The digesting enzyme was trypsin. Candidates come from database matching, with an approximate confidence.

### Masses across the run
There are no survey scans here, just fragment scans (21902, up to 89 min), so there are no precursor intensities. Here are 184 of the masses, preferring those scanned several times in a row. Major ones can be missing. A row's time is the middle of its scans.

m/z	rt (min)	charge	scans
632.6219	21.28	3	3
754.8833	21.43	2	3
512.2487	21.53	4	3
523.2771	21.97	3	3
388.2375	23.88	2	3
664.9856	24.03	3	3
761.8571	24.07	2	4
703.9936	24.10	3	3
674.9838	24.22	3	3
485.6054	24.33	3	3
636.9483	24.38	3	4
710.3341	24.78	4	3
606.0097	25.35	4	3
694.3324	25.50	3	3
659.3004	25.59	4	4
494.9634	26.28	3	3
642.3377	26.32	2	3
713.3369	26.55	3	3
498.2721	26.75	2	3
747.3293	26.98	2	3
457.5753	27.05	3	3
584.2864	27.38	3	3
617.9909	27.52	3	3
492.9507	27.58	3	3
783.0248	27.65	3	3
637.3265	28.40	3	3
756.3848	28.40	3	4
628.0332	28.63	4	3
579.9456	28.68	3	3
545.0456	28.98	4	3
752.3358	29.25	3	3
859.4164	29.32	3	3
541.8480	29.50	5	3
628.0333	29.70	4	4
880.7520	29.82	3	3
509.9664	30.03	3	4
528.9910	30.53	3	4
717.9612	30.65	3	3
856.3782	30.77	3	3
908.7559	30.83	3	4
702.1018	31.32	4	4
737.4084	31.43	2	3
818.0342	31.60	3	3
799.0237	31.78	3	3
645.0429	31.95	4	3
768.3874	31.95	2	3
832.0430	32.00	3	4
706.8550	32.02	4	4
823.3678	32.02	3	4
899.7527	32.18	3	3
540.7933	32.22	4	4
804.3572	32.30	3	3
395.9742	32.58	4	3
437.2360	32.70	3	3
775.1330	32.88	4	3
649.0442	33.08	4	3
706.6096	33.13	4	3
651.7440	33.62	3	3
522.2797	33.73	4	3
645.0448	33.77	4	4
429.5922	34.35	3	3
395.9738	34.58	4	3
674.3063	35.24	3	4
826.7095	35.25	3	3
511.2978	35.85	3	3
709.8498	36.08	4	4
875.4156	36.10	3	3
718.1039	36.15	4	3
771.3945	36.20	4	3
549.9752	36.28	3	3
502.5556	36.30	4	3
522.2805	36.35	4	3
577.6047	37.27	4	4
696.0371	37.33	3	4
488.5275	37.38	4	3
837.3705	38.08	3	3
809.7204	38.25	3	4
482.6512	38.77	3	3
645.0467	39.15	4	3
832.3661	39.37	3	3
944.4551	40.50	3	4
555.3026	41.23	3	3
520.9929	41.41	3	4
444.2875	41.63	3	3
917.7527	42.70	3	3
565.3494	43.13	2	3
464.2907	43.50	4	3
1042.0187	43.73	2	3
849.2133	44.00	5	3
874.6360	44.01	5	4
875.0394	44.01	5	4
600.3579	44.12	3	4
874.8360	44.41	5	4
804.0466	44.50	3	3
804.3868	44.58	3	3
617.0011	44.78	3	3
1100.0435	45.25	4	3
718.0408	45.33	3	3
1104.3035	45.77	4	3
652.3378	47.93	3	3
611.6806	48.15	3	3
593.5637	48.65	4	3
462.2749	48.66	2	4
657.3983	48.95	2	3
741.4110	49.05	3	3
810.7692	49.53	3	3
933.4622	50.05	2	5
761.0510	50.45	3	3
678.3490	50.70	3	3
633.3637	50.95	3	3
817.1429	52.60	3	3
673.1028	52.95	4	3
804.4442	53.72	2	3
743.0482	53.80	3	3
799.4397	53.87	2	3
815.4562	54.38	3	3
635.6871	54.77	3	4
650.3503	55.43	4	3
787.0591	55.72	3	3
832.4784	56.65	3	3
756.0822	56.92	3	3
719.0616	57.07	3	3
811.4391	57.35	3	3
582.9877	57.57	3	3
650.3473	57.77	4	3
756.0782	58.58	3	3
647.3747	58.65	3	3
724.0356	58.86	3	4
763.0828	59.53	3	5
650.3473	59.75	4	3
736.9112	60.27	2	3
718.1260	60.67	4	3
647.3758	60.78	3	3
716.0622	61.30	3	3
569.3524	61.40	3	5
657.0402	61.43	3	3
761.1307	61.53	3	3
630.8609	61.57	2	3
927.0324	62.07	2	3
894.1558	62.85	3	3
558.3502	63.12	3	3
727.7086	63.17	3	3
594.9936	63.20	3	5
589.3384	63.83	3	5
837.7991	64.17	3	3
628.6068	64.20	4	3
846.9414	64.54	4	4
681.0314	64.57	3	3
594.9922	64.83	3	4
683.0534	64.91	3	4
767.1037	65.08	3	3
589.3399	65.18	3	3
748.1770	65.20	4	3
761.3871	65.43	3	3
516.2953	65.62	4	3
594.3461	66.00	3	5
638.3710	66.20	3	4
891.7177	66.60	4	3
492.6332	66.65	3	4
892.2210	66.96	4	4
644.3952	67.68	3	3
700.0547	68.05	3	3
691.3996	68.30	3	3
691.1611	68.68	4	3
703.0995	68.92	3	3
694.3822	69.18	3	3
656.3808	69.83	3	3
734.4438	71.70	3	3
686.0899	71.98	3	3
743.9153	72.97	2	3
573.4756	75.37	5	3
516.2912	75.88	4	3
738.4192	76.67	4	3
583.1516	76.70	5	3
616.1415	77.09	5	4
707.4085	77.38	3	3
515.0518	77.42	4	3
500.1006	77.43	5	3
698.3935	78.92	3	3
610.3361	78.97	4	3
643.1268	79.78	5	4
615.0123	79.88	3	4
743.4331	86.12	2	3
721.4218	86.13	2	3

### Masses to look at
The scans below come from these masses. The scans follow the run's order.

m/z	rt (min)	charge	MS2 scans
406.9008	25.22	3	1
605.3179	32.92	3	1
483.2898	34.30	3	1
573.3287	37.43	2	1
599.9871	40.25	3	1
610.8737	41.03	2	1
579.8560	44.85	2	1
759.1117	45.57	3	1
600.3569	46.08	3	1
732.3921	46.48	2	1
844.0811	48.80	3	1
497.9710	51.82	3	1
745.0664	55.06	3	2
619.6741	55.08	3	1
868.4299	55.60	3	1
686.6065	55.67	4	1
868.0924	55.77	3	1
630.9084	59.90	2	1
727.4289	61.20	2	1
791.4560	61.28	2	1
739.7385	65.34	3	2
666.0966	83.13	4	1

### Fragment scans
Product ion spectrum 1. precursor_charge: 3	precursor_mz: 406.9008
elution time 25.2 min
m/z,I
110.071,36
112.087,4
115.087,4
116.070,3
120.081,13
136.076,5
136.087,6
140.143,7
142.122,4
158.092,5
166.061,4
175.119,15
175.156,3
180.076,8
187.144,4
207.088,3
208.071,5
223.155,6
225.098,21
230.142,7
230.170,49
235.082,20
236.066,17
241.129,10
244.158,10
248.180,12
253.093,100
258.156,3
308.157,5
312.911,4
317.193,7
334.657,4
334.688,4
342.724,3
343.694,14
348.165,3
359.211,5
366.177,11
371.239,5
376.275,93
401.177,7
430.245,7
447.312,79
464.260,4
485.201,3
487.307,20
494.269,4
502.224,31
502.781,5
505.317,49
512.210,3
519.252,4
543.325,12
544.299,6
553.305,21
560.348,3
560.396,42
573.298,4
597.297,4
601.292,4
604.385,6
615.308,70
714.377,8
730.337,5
Peaks accounted for: 376.28 = y1 | 615.31 = b5 | 505.32 = y2 | 230.17 = tag ion | 502.22 = int. TRED | 553.31 = y7(2+) | 487.31 = y2-H2O | 244.16 = y2-H2O(2+) | 714.38 = b6 | 401.18 = int. RED | 604.39 = y3 | 544.30 = y7-H2O(2+) | 502.78 = y6(2+) | 371.24 = b3 | 308.16 = b5(2+) | 112.09 = Imm-R-NH3 | 597.30 = b5-H2O | 494.27 = y6-NH3(2+) | 187.14 = a2
Shortlist:
  LTREDVEK(tmt)	confident

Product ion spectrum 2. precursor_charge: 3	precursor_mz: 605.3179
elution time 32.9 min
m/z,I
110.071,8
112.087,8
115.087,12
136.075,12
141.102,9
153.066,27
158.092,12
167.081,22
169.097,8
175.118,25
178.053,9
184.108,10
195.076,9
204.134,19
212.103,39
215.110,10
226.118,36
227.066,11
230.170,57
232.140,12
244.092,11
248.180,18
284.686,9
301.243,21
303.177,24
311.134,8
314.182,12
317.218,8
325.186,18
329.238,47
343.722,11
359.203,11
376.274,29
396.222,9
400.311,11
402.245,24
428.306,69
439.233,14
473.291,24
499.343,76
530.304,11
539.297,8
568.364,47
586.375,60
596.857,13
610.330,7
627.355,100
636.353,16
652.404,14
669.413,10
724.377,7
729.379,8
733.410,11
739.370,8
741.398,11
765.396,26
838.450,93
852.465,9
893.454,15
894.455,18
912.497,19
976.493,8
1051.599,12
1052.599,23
Peaks accounted for: 627.36 = y6 | 838.45 = y8 | 499.34 = b3 | 428.31 = b2 | 586.38 = b4 | 230.17 = tag ion | 568.36 = b4-H2O | 329.24 = b1 | 212.10 = int. PN | 226.12 = int. PQ | 175.12 = y1 | 402.25 = y4 | 303.18 = y3 | 301.24 = a1 | 912.50 = b7-CH4SO | 325.19 = int. PQV | 314.18 = y6(2+) | 158.09 = y1-NH3 | 232.14 = y2 | 733.41 = b5 | 244.09 = int. QD | 400.31 = a2 | 530.30 = y5 | 741.40 = y7 | 184.11 = int. PN-CO | 669.41 = b5-CH4SO | 396.22 = int. PQVA | 976.49 = b7 | 112.09 = Imm-R-NH3 | 610.33 = y6-NH3 | 724.38 = y7-NH3
Shortlist:
  (tmt)-VVASM(ox)QDPNPQVAGR	confident

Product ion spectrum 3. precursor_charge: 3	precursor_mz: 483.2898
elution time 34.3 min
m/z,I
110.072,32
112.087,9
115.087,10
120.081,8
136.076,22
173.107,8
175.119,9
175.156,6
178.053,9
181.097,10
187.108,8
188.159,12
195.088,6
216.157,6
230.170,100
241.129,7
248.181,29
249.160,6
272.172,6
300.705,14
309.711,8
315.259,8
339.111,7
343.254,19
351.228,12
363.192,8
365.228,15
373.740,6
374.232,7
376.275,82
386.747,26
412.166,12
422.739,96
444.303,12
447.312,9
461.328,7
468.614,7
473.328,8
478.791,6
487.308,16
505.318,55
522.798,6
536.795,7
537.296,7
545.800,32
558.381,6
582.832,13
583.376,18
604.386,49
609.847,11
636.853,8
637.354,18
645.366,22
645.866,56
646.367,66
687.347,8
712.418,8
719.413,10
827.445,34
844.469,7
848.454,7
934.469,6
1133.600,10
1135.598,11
Against scan 1, this peptide measures about 229.17 Da heavier. The peaks in common include scan 1's y1, y2 and y3. Shifted by that mass, divided by the ion's charge: that scan's b5 to 844.47, b5(2+) to 422.74.
Peaks accounted for: 230.17 = tag ion | 422.74 = b5(2+) | 376.28 = y1 | 505.32 = y2 | 604.39 = y3 | 827.45 = b5-NH3 | 343.25 = b1 | 583.38 = b3-NH3 | 487.31 = y2-H2O | 365.23 = b4(2+) | 300.71 = b3(2+) | 444.30 = b2 | 719.41 = y4 | 112.09 = Imm-R-NH3 | 712.42 = b4-NH3 | 315.26 = a1 | 537.30 = b7(2+) isotope | 536.80 = b7(2+) | 848.45 = y5 | 844.47 = b5
Shortlist:
  (tmt)-LTREDVEK(tmt)	confident

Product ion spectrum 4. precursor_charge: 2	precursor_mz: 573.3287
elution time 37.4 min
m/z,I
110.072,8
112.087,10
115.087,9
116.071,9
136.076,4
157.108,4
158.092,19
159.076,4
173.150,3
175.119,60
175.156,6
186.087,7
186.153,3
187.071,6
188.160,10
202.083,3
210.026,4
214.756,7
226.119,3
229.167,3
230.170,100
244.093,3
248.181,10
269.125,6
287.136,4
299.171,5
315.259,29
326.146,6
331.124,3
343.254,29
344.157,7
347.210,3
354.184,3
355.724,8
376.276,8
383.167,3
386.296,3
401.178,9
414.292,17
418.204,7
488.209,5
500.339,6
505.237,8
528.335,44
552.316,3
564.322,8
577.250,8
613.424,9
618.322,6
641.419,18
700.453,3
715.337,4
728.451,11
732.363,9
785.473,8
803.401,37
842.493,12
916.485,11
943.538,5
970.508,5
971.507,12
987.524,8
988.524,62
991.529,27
Peaks accounted for: 230.17 = tag ion | 175.12 = y1 | 528.34 = b3 | 803.40 = y8 | 315.26 = a1 | 343.25 = b1 | 158.09 = y1-NH3 | 641.42 = b4 | 414.29 = b2 | 842.49 = b7 | 728.45 = b5 | 112.09 = Imm-R-NH3 | 401.18 = y4-NH3 | 613.42 = a4 | 732.36 = y7 | 505.24 = y5 | 564.32 = parent-H2O(2+) | 785.47 = b6 | 344.16 = y3-NH3 | 418.20 = y4 | 186.09 = int. AN | 187.07 = int. GE | 500.34 = a3 | 618.32 = y6 | 488.21 = y5-NH3 | 299.17 = int. ANL | 715.34 = y7-NH3 | 287.14 = y2-NH3 | 157.11 = y1-H2O | 159.08 = int. GE-CO | 331.12 = int. SGGE | 700.45 = a5 | 244.09 = int. GGE | 202.08 = int. SGG | 386.30 = a2
Shortlist:
  (tmt)-IANLSGGER	confident

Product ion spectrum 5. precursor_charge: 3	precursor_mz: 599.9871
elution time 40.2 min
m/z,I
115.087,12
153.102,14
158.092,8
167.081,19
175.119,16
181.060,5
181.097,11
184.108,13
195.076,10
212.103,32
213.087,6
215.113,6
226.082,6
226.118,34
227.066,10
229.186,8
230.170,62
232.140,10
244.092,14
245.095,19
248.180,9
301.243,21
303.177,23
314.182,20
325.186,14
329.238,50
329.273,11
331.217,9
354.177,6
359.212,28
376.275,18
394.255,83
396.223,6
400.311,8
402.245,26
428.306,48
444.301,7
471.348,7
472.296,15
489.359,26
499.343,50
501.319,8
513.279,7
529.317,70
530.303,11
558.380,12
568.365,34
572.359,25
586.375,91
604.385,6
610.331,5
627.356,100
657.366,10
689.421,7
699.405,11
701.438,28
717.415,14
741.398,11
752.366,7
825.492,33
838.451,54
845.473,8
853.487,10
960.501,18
Against scan 2, the neutral mass is about 15.99 Da lighter. Shared peaks include scan 2's y2, y3, y4, y5, y6, y6(2+), y7 and y8. Moved by the same mass: scan 2's b5 to 717.42, b7 to 960.50.
Peaks accounted for: 627.36 = y6 | 586.38 = b4 | 230.17 = tag ion | 838.45 = y8 | 329.24 = b1 | 499.34 = b3 | 428.31 = b2 | 568.37 = b4-H2O | 226.12 = int. PQ | 212.10 = int. PN | 402.25 = y4 | 303.18 = y3 | 301.24 = a1 | 314.18 = y6(2+) | 960.50 = b7 | 175.12 = y1 | 325.19 = int. PQV | 244.09 = int. QD | 717.42 = b5 | 184.11 = int. PN-CO | 558.38 = a4 | 741.40 = y7 | 699.41 = b5-H2O | 530.30 = y5 | 232.14 = y2 | 845.47 = b6 | 400.31 = a2 | 158.09 = y1-NH3 | 513.28 = y5-NH3 | 689.42 = a5 | 471.35 = a3 | 396.22 = int. PQVA | 213.09 = int. DP | 215.11 = y2-NH3 | 610.33 = y6-NH3
Shortlist:
  (tmt)-VVASMQDPNPQVAGR	confident

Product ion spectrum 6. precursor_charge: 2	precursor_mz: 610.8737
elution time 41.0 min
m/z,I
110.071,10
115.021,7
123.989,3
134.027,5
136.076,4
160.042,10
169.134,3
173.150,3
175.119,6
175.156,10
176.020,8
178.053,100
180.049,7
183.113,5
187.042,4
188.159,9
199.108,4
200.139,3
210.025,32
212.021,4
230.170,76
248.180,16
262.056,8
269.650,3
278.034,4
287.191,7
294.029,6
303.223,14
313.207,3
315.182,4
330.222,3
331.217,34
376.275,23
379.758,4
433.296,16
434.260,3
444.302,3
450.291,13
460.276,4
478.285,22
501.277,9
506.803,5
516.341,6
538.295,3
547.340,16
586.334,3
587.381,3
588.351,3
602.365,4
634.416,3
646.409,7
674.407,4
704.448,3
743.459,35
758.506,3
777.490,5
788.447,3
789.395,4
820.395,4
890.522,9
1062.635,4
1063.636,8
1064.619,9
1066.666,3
Peaks accounted for: 230.17 = tag ion | 743.46 = y5 | 331.22 = b1 | 376.28 = y1 | 478.29 = b2 | 433.30 = y2 | 547.34 = y3 | 303.22 = a1 | 450.29 = a2 | 890.52 = y6 | 646.41 = y4 | 674.41 = b4 | 460.28 = b2-H2O | 602.37 = parent-NH3(2+) | 788.45 = b5
Shortlist:
  (tmt)-TFPVNGK(tmt)	confident

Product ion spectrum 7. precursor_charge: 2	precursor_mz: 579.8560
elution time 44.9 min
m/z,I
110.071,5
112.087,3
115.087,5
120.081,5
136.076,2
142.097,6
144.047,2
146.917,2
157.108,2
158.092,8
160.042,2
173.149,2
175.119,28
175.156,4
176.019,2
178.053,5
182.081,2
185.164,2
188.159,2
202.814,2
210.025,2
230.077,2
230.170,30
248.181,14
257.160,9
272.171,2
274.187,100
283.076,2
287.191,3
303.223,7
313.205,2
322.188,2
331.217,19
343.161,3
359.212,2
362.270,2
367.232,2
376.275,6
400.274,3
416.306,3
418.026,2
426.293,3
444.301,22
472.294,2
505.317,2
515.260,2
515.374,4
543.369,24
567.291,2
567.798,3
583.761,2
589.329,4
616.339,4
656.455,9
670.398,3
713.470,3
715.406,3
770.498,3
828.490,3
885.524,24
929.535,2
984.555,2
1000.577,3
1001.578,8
Peaks accounted for: 274.19 = y2 | 230.17 = tag ion | 175.12 = y1 | 543.37 = b3 | 885.52 = b7 | 444.30 = b2 | 331.22 = b1 | 656.46 = b4 | 257.16 = y2-NH3 | 158.09 = y1-NH3 | 303.22 = a1 | 616.34 = y6 | 515.37 = a3 | 416.31 = a2 | 828.49 = y8 | 715.41 = y7 | 713.47 = b5 | 770.50 = b6 | 112.09 = Imm-R-NH3 | 426.29 = b2-H2O | 343.16 = int. LGGD | 230.08 = int. GGD | 157.11 = y1-H2O
Shortlist:
  (tmt)-TIVLGGDVR	confident

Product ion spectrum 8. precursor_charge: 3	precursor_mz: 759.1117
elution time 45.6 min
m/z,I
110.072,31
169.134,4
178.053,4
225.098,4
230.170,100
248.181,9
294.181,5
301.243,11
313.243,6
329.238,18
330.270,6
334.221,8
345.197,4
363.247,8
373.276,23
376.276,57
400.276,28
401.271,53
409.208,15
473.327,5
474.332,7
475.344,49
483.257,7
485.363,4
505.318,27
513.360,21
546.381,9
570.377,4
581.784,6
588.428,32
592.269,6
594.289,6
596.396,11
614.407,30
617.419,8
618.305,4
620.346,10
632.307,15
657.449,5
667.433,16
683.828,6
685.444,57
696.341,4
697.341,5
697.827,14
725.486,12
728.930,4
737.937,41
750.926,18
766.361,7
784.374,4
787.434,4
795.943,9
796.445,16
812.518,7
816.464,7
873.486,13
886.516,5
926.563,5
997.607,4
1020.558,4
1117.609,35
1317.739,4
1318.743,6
Peaks accounted for: 230.17 = tag ion | 376.28 = y1 | 685.44 = b5 | 475.34 = y2 | 588.43 = y3 | 110.07 = Imm-H | 614.41 = b4 | 400.28 = b2 | 513.36 = b3 | 329.24 = b1 | 667.43 = b5-H2O | 796.45 = y13(2+) isotope | 409.21 = int. PPVD | 725.49 = y4 | 301.24 = a1 | 596.40 = b4-H2O | 795.94 = y13(2+) | 363.25 = y4(2+) | 812.52 = y5 | 594.29 = int. PPVDGQ | 294.18 = int. PPV | 926.56 = y6 | 657.45 = a5 | 225.10 = int. SH | 787.43 = y13-NH3(2+) | 997.61 = y7 | 485.36 = a3
Shortlist:
  (tmt)-VAITAPPVDGQANSHLVK(tmt)	confident

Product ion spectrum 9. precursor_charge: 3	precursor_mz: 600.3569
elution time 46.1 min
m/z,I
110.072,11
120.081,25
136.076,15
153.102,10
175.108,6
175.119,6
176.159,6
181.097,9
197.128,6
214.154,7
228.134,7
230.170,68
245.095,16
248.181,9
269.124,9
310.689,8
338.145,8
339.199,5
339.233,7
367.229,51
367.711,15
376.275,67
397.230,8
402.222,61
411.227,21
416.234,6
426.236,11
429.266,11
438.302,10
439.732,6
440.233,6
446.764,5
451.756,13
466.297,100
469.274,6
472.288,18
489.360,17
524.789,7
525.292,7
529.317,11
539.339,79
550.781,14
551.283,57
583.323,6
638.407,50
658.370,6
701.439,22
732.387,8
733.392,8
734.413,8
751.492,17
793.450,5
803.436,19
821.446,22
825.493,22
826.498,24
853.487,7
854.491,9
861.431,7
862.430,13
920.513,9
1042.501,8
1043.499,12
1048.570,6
Peaks accounted for: 466.30 = b2 | 539.34 = y2 | 230.17 = tag ion | 376.28 = y1 | 402.22 = b7-H2O(2+) | 367.23 = b1 | 638.41 = y3 | 821.45 = b7 | 411.23 = b7(2+) | 803.44 = b7-H2O | 751.49 = y4 | 136.08 = Imm-Y | 367.71 = b6(2+) | 451.76 = b8-H2O(2+) | 110.07 = Imm-H | 438.30 = a2 | 269.12 = int. PGGG | 920.51 = b8 | 734.41 = b6 | 310.69 = b4(2+) | 339.23 = a1 | 525.29 = b9(2+) isotope | 524.79 = b9(2+) | 228.13 = int. VQ | 197.13 = int. VP | 1048.57 = b9 | 793.45 = a7 | 339.20 = b5(2+)
Shortlist:
  (tmt)-HVPGGGSVQIVYK(tmt)	confident

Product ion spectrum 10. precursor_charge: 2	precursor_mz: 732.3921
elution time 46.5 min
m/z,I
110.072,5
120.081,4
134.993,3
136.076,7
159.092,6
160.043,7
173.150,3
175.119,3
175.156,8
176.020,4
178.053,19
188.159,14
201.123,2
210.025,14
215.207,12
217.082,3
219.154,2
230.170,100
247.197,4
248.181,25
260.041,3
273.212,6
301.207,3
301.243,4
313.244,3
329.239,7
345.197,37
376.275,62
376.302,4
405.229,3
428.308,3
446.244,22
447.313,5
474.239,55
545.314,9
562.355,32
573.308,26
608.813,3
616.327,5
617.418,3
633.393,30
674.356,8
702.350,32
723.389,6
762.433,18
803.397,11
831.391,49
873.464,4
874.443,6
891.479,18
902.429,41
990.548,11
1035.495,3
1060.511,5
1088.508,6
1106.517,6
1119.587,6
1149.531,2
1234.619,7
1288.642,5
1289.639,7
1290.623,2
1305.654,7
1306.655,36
Peaks accounted for: 230.17 = tag ion | 376.28 = y1 | 474.24 = b2 | 831.39 = b5 | 902.43 = b6 | 345.20 = b1 | 702.35 = b4 | 562.36 = y2 | 633.39 = y3 | 573.31 = b3 | 446.24 = y5(2+) | 762.43 = y4 | 891.48 = y5 | 990.55 = y6 | 803.40 = a5 | 545.31 = a3 | 674.36 = a4 | 159.09 = Imm-W | 1119.59 = y7 | 723.39 = parent-H2O(2+) | 1088.51 = b7 | 874.44 = y5-NH3 | 1060.51 = a7 | 873.46 = y5-H2O
Shortlist:
  (tmt)-DEVEEAWK(tmt)	confident

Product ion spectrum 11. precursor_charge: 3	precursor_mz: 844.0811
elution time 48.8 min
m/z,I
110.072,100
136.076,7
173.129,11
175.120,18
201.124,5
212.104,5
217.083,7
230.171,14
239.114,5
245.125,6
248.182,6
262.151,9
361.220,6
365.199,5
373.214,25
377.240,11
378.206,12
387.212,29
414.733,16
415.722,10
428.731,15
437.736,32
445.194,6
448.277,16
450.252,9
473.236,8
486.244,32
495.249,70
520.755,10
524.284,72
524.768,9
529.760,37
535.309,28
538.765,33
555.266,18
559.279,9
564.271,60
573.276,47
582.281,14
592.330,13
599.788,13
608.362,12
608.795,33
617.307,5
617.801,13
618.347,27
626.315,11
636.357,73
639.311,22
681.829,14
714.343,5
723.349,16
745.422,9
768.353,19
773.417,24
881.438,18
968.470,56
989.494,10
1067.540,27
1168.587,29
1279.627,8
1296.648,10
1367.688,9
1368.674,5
Peaks accounted for: 110.07 = Imm-H | 636.36 = b4 | 524.28 = y4 | 495.25 = b7(2+) | 968.47 = y8 | 573.28 = b9-H2O(2+) | 529.76 = b8-H2O(2+) | 538.77 = b8(2+) | 608.80 = b10-H2O(2+) | 486.24 = b7-H2O(2+) | 437.74 = b6(2+) | 387.21 = b5(2+) | 1168.59 = y10 | 535.31 = b3 | 618.35 = b4-H2O | 1067.54 = y9 | 773.42 = b5 | 639.31 = y5 | 768.35 = y6 | 175.12 = y1 | 881.44 = y7 | 448.28 = b2 | 723.35 = b12-H2O(2+) | 428.73 = b6-H2O(2+) | 681.83 = b11(2+) | 230.17 = tag ion | 582.28 = b9(2+) | 617.80 = b10(2+) | 608.36 = a4 | 378.21 = b5-H2O(2+) | 377.24 = b1 | 173.13 = int. TV-CO | 1296.65 = y11 | 989.49 = b7 | 1367.69 = y12 | 745.42 = a5 | 262.15 = y2 | 1279.63 = y11-NH3 | 136.08 = Imm-Y | 217.08 = int. TD | 245.13 = y2-NH3 | 361.22 = y3 | 445.19 = int. SLED | 201.12 = int. TV | 239.11 = int. TH
Shortlist:
  (tmt)-FASTHTDSSAQTVSLEDYVSR	confident

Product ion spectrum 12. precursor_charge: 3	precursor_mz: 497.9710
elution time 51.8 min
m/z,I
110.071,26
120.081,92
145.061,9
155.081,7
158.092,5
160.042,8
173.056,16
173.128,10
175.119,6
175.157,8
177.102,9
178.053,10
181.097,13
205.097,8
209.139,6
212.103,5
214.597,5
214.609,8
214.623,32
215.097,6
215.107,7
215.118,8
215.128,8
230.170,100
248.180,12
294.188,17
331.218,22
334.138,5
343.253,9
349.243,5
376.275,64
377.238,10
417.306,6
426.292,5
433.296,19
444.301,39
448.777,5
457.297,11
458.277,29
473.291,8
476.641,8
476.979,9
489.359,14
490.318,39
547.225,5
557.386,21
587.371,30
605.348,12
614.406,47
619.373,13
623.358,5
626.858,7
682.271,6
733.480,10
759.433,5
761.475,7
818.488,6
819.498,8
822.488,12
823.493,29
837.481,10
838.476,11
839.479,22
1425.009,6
Peaks accounted for: 230.17 = tag ion | 120.08 = Imm-F | 376.28 = y1 | 614.41 = b4 | 444.30 = b2 | 490.32 = y2 | 587.37 = y3 | 331.22 = b1 | 557.39 = b3 | 294.19 = y3(2+) | 733.48 = a5 | 473.29 = y2-NH3 | 761.48 = b5 | 426.29 = b2-H2O
Shortlist:
  (tmt)-TIIGFGSPNK(tmt)	confident

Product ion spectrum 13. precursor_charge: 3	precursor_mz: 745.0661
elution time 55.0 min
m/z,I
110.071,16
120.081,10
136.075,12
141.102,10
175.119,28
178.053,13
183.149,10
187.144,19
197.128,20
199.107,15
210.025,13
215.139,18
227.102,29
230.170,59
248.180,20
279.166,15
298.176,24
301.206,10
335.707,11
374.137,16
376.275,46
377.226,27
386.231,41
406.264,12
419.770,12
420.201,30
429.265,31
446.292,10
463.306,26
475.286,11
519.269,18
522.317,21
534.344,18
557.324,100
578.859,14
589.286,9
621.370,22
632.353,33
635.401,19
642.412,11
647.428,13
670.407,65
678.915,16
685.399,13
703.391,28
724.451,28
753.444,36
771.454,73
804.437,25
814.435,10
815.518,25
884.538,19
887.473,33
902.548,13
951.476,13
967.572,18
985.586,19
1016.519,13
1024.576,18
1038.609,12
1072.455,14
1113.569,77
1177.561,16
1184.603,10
Peaks accounted for: 557.32 = b3 | 1113.57 = y11-CH4SO | 771.45 = b5 | 670.41 = b4 | 230.17 = tag ion | 753.44 = b5-H2O | 632.35 = y6 | 887.47 = y9-CH4SO | 429.27 = b2 | 420.20 = y4 | 703.39 = y7 | 175.12 = y1 | 804.44 = y8 | 985.59 = b7 | 884.54 = b6 | 519.27 = y5 | 967.57 = b7-H2O | 1177.56 = y11 | 374.14 = int. PEM(ox) | 1016.52 = y10-CH4SO | 951.48 = y9 | 1038.61 = b8-H2O | 642.41 = a4 | 301.21 = b1 | 1184.60 = y12-CH4SO | 589.29 = y11(2+)
Shortlist:
  (tmt)-AQQLTLTAPEM(ox)TALVGGMR	confident

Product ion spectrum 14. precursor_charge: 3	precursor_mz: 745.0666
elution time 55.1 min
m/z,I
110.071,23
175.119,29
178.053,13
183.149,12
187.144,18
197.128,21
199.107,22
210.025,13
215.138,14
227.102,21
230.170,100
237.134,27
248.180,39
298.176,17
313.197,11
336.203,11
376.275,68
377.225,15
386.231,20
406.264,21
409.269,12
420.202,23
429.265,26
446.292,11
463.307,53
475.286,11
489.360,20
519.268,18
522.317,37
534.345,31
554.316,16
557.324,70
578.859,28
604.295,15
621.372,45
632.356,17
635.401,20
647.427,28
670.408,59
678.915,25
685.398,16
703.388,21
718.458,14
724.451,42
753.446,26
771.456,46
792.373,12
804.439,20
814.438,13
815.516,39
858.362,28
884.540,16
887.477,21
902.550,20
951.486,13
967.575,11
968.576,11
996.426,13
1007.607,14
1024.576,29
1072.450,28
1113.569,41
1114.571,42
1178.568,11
The same precursor as scan 13 and at about the same time. The peaks in common include scan 13's b5, b6, y1, y4, y5, y6, y7 and y8.
Peaks accounted for: 230.17 = tag ion | 557.32 = b3 | 670.41 = b4 | 771.46 = b5 | 1114.57 = y11-CH4SO isotope | 1113.57 = y11-CH4SO | 175.12 = y1 | 753.45 = b5-H2O | 429.27 = b2 | 420.20 = y4 | 703.39 = y7 | 887.48 = y9-CH4SO | 804.44 = y8 | 519.27 = y5 | 632.36 = y6 | 884.54 = b6 | 968.58 = b7-H2O isotope | 967.58 = b7-H2O
Shortlist:
  (tmt)-AQQLTLTAPEM(ox)TALVGGMR	confident

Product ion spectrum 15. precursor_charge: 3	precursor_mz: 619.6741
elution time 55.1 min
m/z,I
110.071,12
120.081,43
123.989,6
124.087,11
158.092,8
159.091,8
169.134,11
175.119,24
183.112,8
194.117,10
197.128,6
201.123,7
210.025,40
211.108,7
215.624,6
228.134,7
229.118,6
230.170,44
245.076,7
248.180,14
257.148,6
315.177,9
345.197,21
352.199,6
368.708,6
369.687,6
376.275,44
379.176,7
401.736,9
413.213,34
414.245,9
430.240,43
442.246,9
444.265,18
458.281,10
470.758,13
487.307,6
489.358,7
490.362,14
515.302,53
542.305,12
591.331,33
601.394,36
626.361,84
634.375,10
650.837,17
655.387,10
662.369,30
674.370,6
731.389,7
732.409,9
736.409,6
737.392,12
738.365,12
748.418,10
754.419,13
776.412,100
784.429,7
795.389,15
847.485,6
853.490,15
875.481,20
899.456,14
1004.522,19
Peaks accounted for: 776.41 = b5 | 626.36 = y6 | 515.30 = b3 | 230.17 = tag ion | 430.24 = y4 | 120.08 = Imm-F | 413.21 = y4-NH3 | 662.37 = b4 | 175.12 = y1 | 345.20 = b1 | 875.48 = b6 | 1004.52 = b7 | 853.49 = y8 | 754.42 = y7 | 737.39 = y7-NH3 | 169.13 = int. PV-CO | 748.42 = a5 | 458.28 = b2 | 634.38 = a4 | 315.18 = y3-H2O | 158.09 = y1-NH3 | 228.13 = int. VQ | 211.11 = int. VE-H2O | 201.12 = int. VE-CO | 487.31 = a3 | 736.41 = y7-H2O | 847.49 = a6 | 215.62 = y4(2+) | 229.12 = int. VE | 197.13 = int. PV | 368.71 = y7-H2O(2+)
Shortlist:
  (tmt)-DLGFNVEVQPVPGTR	confident
Probable co-eluting peptide: (tmt)-DVFM(ox)GVDELQVGM(ox)R [z=3] - 379.18 = y3 | 444.27 = b2 | 591.33 = b3 | 738.37 = b4 | 795.39 = b5

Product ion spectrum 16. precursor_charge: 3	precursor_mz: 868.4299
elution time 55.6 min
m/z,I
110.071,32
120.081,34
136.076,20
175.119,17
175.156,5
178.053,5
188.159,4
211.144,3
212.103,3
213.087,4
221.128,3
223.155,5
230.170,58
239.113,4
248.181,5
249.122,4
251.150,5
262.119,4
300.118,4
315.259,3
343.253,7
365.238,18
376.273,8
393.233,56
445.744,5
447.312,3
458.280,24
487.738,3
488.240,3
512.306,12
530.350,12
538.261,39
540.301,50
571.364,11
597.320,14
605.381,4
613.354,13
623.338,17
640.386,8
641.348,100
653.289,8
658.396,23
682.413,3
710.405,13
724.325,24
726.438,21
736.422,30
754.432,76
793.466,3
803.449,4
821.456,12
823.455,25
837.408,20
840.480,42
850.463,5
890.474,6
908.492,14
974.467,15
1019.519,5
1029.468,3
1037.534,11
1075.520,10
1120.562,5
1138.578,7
Peaks accounted for: 230.17 = tag ion | 538.26 = y4 | 120.08 = Imm-F | 110.07 = Imm-H | 458.28 = b2 | 724.33 = y6 | 658.40 = b4 | 837.41 = y7 | 136.08 = Imm-Y | 175.12 = y1 | 974.47 = y8 | 908.49 = b6 | 821.46 = b5 | 1037.53 = b7 | 571.36 = b3 | 1075.52 = y9 | 653.29 = y5 | 640.39 = b4-H2O | 343.25 = b1 | 1138.58 = b8 | 890.47 = b6-H2O | 1120.56 = b8-H2O | 1019.52 = b7-H2O | 803.45 = b5-H2O | 793.47 = a5 | 488.24 = y8(2+) isotope | 315.26 = a1 | 487.74 = y8(2+)
Shortlist:
  (tmt)-LDLSYSETFNQTHLADAYER with an M+1 precursor	confident

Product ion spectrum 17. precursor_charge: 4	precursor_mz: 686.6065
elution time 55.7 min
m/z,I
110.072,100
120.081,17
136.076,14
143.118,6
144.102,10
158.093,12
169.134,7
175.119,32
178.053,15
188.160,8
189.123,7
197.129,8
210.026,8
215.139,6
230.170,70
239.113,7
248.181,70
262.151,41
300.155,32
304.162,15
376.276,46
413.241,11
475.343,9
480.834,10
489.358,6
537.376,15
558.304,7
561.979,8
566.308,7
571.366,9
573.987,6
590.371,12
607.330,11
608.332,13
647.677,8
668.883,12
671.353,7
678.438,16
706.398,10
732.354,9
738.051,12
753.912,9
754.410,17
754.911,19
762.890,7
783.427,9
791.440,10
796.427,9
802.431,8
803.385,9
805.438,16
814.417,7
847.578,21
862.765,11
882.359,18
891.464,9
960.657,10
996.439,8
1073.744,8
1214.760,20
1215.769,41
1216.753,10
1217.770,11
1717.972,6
Peaks accounted for: 230.17 = tag ion | 175.12 = y1 | 304.16 = y2 | 738.05 = b18(3+) | 158.09 = y1-NH3 | 891.46 = b13-NH3(2+) | 783.43 = b11-NH3(2+) | 732.35 = y6 | 803.39 = y7 | 571.37 = b3 | 647.68 = b15(3+) | 671.35 = b16(3+)
Shortlist:
  (tmt)-LEVVVNERREEESAAAAEVEER	possible

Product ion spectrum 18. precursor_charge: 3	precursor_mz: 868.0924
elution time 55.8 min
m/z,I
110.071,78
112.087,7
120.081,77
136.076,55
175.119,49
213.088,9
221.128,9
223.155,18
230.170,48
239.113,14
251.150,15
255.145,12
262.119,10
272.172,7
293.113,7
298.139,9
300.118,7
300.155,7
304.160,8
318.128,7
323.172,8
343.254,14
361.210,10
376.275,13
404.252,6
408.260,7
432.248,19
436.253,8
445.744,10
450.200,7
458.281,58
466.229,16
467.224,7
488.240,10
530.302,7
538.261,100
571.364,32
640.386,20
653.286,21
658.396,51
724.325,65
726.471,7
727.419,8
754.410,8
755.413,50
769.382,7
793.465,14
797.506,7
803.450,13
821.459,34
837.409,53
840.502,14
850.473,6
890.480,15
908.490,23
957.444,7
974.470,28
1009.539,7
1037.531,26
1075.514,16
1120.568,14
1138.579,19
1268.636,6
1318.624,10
Peaks accounted for: 538.26 = y4 | 110.07 = Imm-H | 120.08 = Imm-F | 724.33 = y6 | 458.28 = b2 | 136.08 = Imm-Y | 837.41 = y7 | 658.40 = b4 | 175.12 = y1 | 230.17 = tag ion | 821.46 = b5 | 571.36 = b3 | 974.47 = y8 | 1037.53 = b7 | 908.49 = b6 | 653.29 = y5 | 640.39 = b4-H2O | 1138.58 = b8 | 223.16 = int. HL-CO | 1075.51 = y9 | 251.15 = int. HL | 890.48 = b6-H2O | 793.47 = a5 | 1120.57 = b8-H2O | 239.11 = int. TH | 343.25 = b1 | 803.45 = b5-H2O | 262.12 = int. FN | 304.16 = y2 | 450.20 = y3-NH3 | 467.22 = y3 | 957.44 = y8-NH3 | 300.12 = int. SET-H2O | 318.13 = int. SET | 112.09 = Imm-R-NH3 | 1009.54 = a7 | 300.16 = int. LAD | 293.11 = int. YE
Shortlist:
  (tmt)-LDLSYSETFNQTHLADAYER	confident

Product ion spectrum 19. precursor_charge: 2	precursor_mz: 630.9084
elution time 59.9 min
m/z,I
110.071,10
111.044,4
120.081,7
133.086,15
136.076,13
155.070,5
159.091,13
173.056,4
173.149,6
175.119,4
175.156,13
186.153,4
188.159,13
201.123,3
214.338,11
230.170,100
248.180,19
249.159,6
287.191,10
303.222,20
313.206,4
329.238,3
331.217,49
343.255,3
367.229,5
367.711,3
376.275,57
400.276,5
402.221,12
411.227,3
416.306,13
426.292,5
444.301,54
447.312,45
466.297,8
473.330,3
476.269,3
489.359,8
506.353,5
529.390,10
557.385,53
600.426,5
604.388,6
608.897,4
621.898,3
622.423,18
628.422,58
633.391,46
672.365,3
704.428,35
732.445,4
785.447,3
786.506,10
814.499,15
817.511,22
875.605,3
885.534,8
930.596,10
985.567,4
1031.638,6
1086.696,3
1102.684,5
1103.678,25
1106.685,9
Peaks accounted for: 230.17 = tag ion | 628.42 = b4 | 376.28 = y1 | 444.30 = b2 | 557.39 = b3 | 331.22 = b1 | 633.39 = y3 | 447.31 = y2 | 704.43 = y4 | 817.51 = y5 | 303.22 = a1 | 814.50 = b5 | 416.31 = a2 | 159.09 = Imm-W | 930.60 = y6 | 529.39 = a3 | 786.51 = a5 | 885.53 = b6 | 426.29 = b2-H2O | 600.43 = a4 | 621.90 = parent-H2O(2+)
Shortlist:
  (tmt)-TLLAWAK(tmt)	confident

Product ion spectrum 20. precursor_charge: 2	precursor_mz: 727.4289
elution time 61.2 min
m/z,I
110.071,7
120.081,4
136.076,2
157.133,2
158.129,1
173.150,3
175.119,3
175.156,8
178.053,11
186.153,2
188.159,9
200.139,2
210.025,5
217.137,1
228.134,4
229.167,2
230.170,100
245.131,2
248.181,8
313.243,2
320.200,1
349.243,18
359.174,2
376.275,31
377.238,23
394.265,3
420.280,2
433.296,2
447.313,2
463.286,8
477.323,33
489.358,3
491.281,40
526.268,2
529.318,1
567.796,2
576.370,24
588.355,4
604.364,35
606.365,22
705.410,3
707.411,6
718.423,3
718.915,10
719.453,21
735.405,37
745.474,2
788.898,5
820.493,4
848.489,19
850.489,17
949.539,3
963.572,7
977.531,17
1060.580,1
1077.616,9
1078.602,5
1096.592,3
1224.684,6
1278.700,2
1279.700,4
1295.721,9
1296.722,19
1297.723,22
Peaks accounted for: 230.17 = tag ion | 491.28 = b2 | 735.41 = b4 | 604.36 = b3 | 477.32 = y2 | 376.28 = y1 | 576.37 = a3 | 377.24 = b1 | 606.37 = y3 | 719.45 = y4 | 848.49 = b5 | 349.24 = a1 | 850.49 = y5 | 977.53 = b6 | 718.92 = parent-NH3(2+) | 1077.62 = y7 | 463.29 = a2 | 963.57 = y6 | 707.41 = a4 | 120.08 = Imm-F | 588.36 = y3-H2O | 820.49 = a5 | 228.13 = int. NL | 949.54 = a6 | 718.42 = parent-H2O(2+) | 359.17 = int. NLM | 245.13 = int. LM | 200.14 = int. NL-CO | 217.14 = int. LM-CO
Shortlist:
  (tmt)-FNLMLETK(tmt)	confident

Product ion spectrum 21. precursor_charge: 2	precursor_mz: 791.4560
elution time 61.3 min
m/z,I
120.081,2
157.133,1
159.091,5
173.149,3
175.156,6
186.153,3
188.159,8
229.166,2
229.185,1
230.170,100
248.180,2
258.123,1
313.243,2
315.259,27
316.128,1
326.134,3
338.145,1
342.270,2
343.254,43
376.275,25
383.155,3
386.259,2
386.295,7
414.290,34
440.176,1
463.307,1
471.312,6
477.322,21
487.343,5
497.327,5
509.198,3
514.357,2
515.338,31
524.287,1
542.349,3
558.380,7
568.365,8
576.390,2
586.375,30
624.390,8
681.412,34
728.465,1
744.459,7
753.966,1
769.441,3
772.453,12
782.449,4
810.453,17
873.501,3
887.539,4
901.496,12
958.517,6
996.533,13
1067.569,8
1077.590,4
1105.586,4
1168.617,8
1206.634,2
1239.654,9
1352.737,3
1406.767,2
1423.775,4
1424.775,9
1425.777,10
Peaks accounted for: 230.17 = tag ion | 343.25 = b1 | 681.41 = y4 | 414.29 = b2 | 515.34 = b3 | 586.38 = b4 | 315.26 = a1 | 376.28 = y1 | 477.32 = y2 | 810.45 = y5 | 996.53 = y6 | 901.50 = b6 | 772.45 = b5 | 1239.65 = y9 | 1067.57 = y7 | 624.39 = y3 | 1168.62 = y8 | 568.37 = b4-H2O | 386.30 = a2 | 744.46 = a5 | 558.38 = a4 | 958.52 = b7 | 487.34 = a3 | 497.33 = b3-H2O | 159.09 = Imm-W | 782.45 = parent-H2O(2+) | 1105.59 = b8 | 1077.59 = a8 | 873.50 = a6 | 120.08 = Imm-F | 1206.63 = b9 | 316.13 = int. WE | 258.12 = int. AW
Shortlist:
  (tmt)-LATAWEGFTK(tmt)	confident

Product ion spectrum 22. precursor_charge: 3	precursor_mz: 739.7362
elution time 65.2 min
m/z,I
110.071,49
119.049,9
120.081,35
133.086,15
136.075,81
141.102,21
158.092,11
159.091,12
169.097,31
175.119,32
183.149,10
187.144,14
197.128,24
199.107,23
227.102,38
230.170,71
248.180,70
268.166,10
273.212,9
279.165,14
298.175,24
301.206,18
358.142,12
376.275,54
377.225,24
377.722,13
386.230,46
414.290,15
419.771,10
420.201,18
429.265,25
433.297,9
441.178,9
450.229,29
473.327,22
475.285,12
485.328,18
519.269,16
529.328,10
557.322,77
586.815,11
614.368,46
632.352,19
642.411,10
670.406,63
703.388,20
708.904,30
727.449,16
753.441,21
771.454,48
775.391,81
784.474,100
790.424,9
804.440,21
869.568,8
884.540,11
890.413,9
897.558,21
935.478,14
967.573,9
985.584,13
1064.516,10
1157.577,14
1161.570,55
Compared with scan 13, this peptide measures about 15.99 Da lighter. The peaks in common include that scan's b6, b7, y1, y4, y5, y6, y7 and y8. Moved by the same mass: that scan's y9 to 935.48, y11 to 1161.57.
Peaks accounted for: 557.32 = b3 | 230.17 = tag ion | 670.41 = b4 | 1161.57 = y11 | 771.45 = b5 | 175.12 = y1 | 429.27 = b2 | 753.44 = b5-H2O | 804.44 = y8 | 703.39 = y7 | 632.35 = y6 | 301.21 = b1 | 420.20 = y4 | 519.27 = y5 | 935.48 = y9 | 985.58 = b7 | 358.14 = int. PEM | 158.09 = y1-NH3 | 884.54 = b6 | 1064.52 = y10 | 642.41 = a4 | 529.33 = a3 | 967.57 = b7-H2O | 273.21 = a1
Shortlist:
  (tmt)-AQQLTLTAPEMTALVGGMR	confident

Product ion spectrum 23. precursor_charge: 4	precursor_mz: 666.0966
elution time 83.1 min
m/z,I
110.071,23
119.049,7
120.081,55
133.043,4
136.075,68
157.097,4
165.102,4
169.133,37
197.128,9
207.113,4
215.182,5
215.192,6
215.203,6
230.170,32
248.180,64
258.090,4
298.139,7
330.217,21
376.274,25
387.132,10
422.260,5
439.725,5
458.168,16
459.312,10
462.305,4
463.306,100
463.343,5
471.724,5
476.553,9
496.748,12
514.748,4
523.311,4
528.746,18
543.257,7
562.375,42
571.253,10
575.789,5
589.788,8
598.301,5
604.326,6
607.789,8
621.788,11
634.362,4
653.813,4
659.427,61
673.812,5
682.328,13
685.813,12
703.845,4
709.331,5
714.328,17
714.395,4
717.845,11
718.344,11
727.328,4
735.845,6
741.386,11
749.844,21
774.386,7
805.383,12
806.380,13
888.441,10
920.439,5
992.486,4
Peaks accounted for: 463.31 = y2 | 136.08 = Imm-Y | 659.43 = y4 | 562.38 = y3 | 169.13 = int. PV-CO | 230.17 = tag ion | 376.27 = y1 | 110.07 = Imm-H | 749.84 = b10(2+) | 330.22 = y4(2+) | 528.75 = b6(2+) | 714.33 = b9(2+) | 806.38 = b11(2+) | 805.38 = b4 | 685.81 = b8(2+) | 621.79 = b7(2+) | 741.39 = b4-CH4SO | 197.13 = int. PV | 476.55 = b9(3+) | 604.33 = b3-CH4SO | 920.44 = b13(2+) | 471.72 = b5(2+) | 992.49 = b6-CH4SO
Shortlist:
  (tmt)-M(ox)YQHHNWQGALLDYPVSK(tmt)	confident

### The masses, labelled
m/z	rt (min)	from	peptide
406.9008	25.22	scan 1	LTREDVEK(tmt)
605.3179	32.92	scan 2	(tmt)-VVASM(ox)QDPNPQVAGR
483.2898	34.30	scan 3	(tmt)-LTREDVEK(tmt)
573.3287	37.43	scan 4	(tmt)-IANLSGGER
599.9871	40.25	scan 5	(tmt)-VVASMQDPNPQVAGR
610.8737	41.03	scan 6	(tmt)-TFPVNGK(tmt)
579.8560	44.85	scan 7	(tmt)-TIVLGGDVR
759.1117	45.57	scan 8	(tmt)-VAITAPPVDGQANSHLVK(tmt)
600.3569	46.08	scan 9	(tmt)-HVPGGGSVQIVYK(tmt)
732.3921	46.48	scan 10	(tmt)-DEVEEAWK(tmt)
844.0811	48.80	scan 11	(tmt)-FASTHTDSSAQTVSLEDYVSR
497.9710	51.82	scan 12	(tmt)-TIIGFGSPNK(tmt)
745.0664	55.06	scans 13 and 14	(tmt)-AQQLTLTAPEM(ox)TALVGGMR
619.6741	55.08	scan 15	(tmt)-DLGFNVEVQPVPGTR
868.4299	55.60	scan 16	(tmt)-LDLSYSETFNQTHLADAYER with an M+1 precursor
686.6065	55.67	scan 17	(tmt)-LEVVVNERREEESAAAAEVEER (only a guess)
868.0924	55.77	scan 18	(tmt)-LDLSYSETFNQTHLADAYER
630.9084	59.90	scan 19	(tmt)-TLLAWAK(tmt)
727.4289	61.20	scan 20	(tmt)-FNLMLETK(tmt)
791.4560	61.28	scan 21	(tmt)-LATAWEGFTK(tmt)
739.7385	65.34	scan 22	(tmt)-AQQLTLTAPEMTALVGGMR
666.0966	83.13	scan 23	(tmt)-M(ox)YQHHNWQGALLDYPVSK(tmt)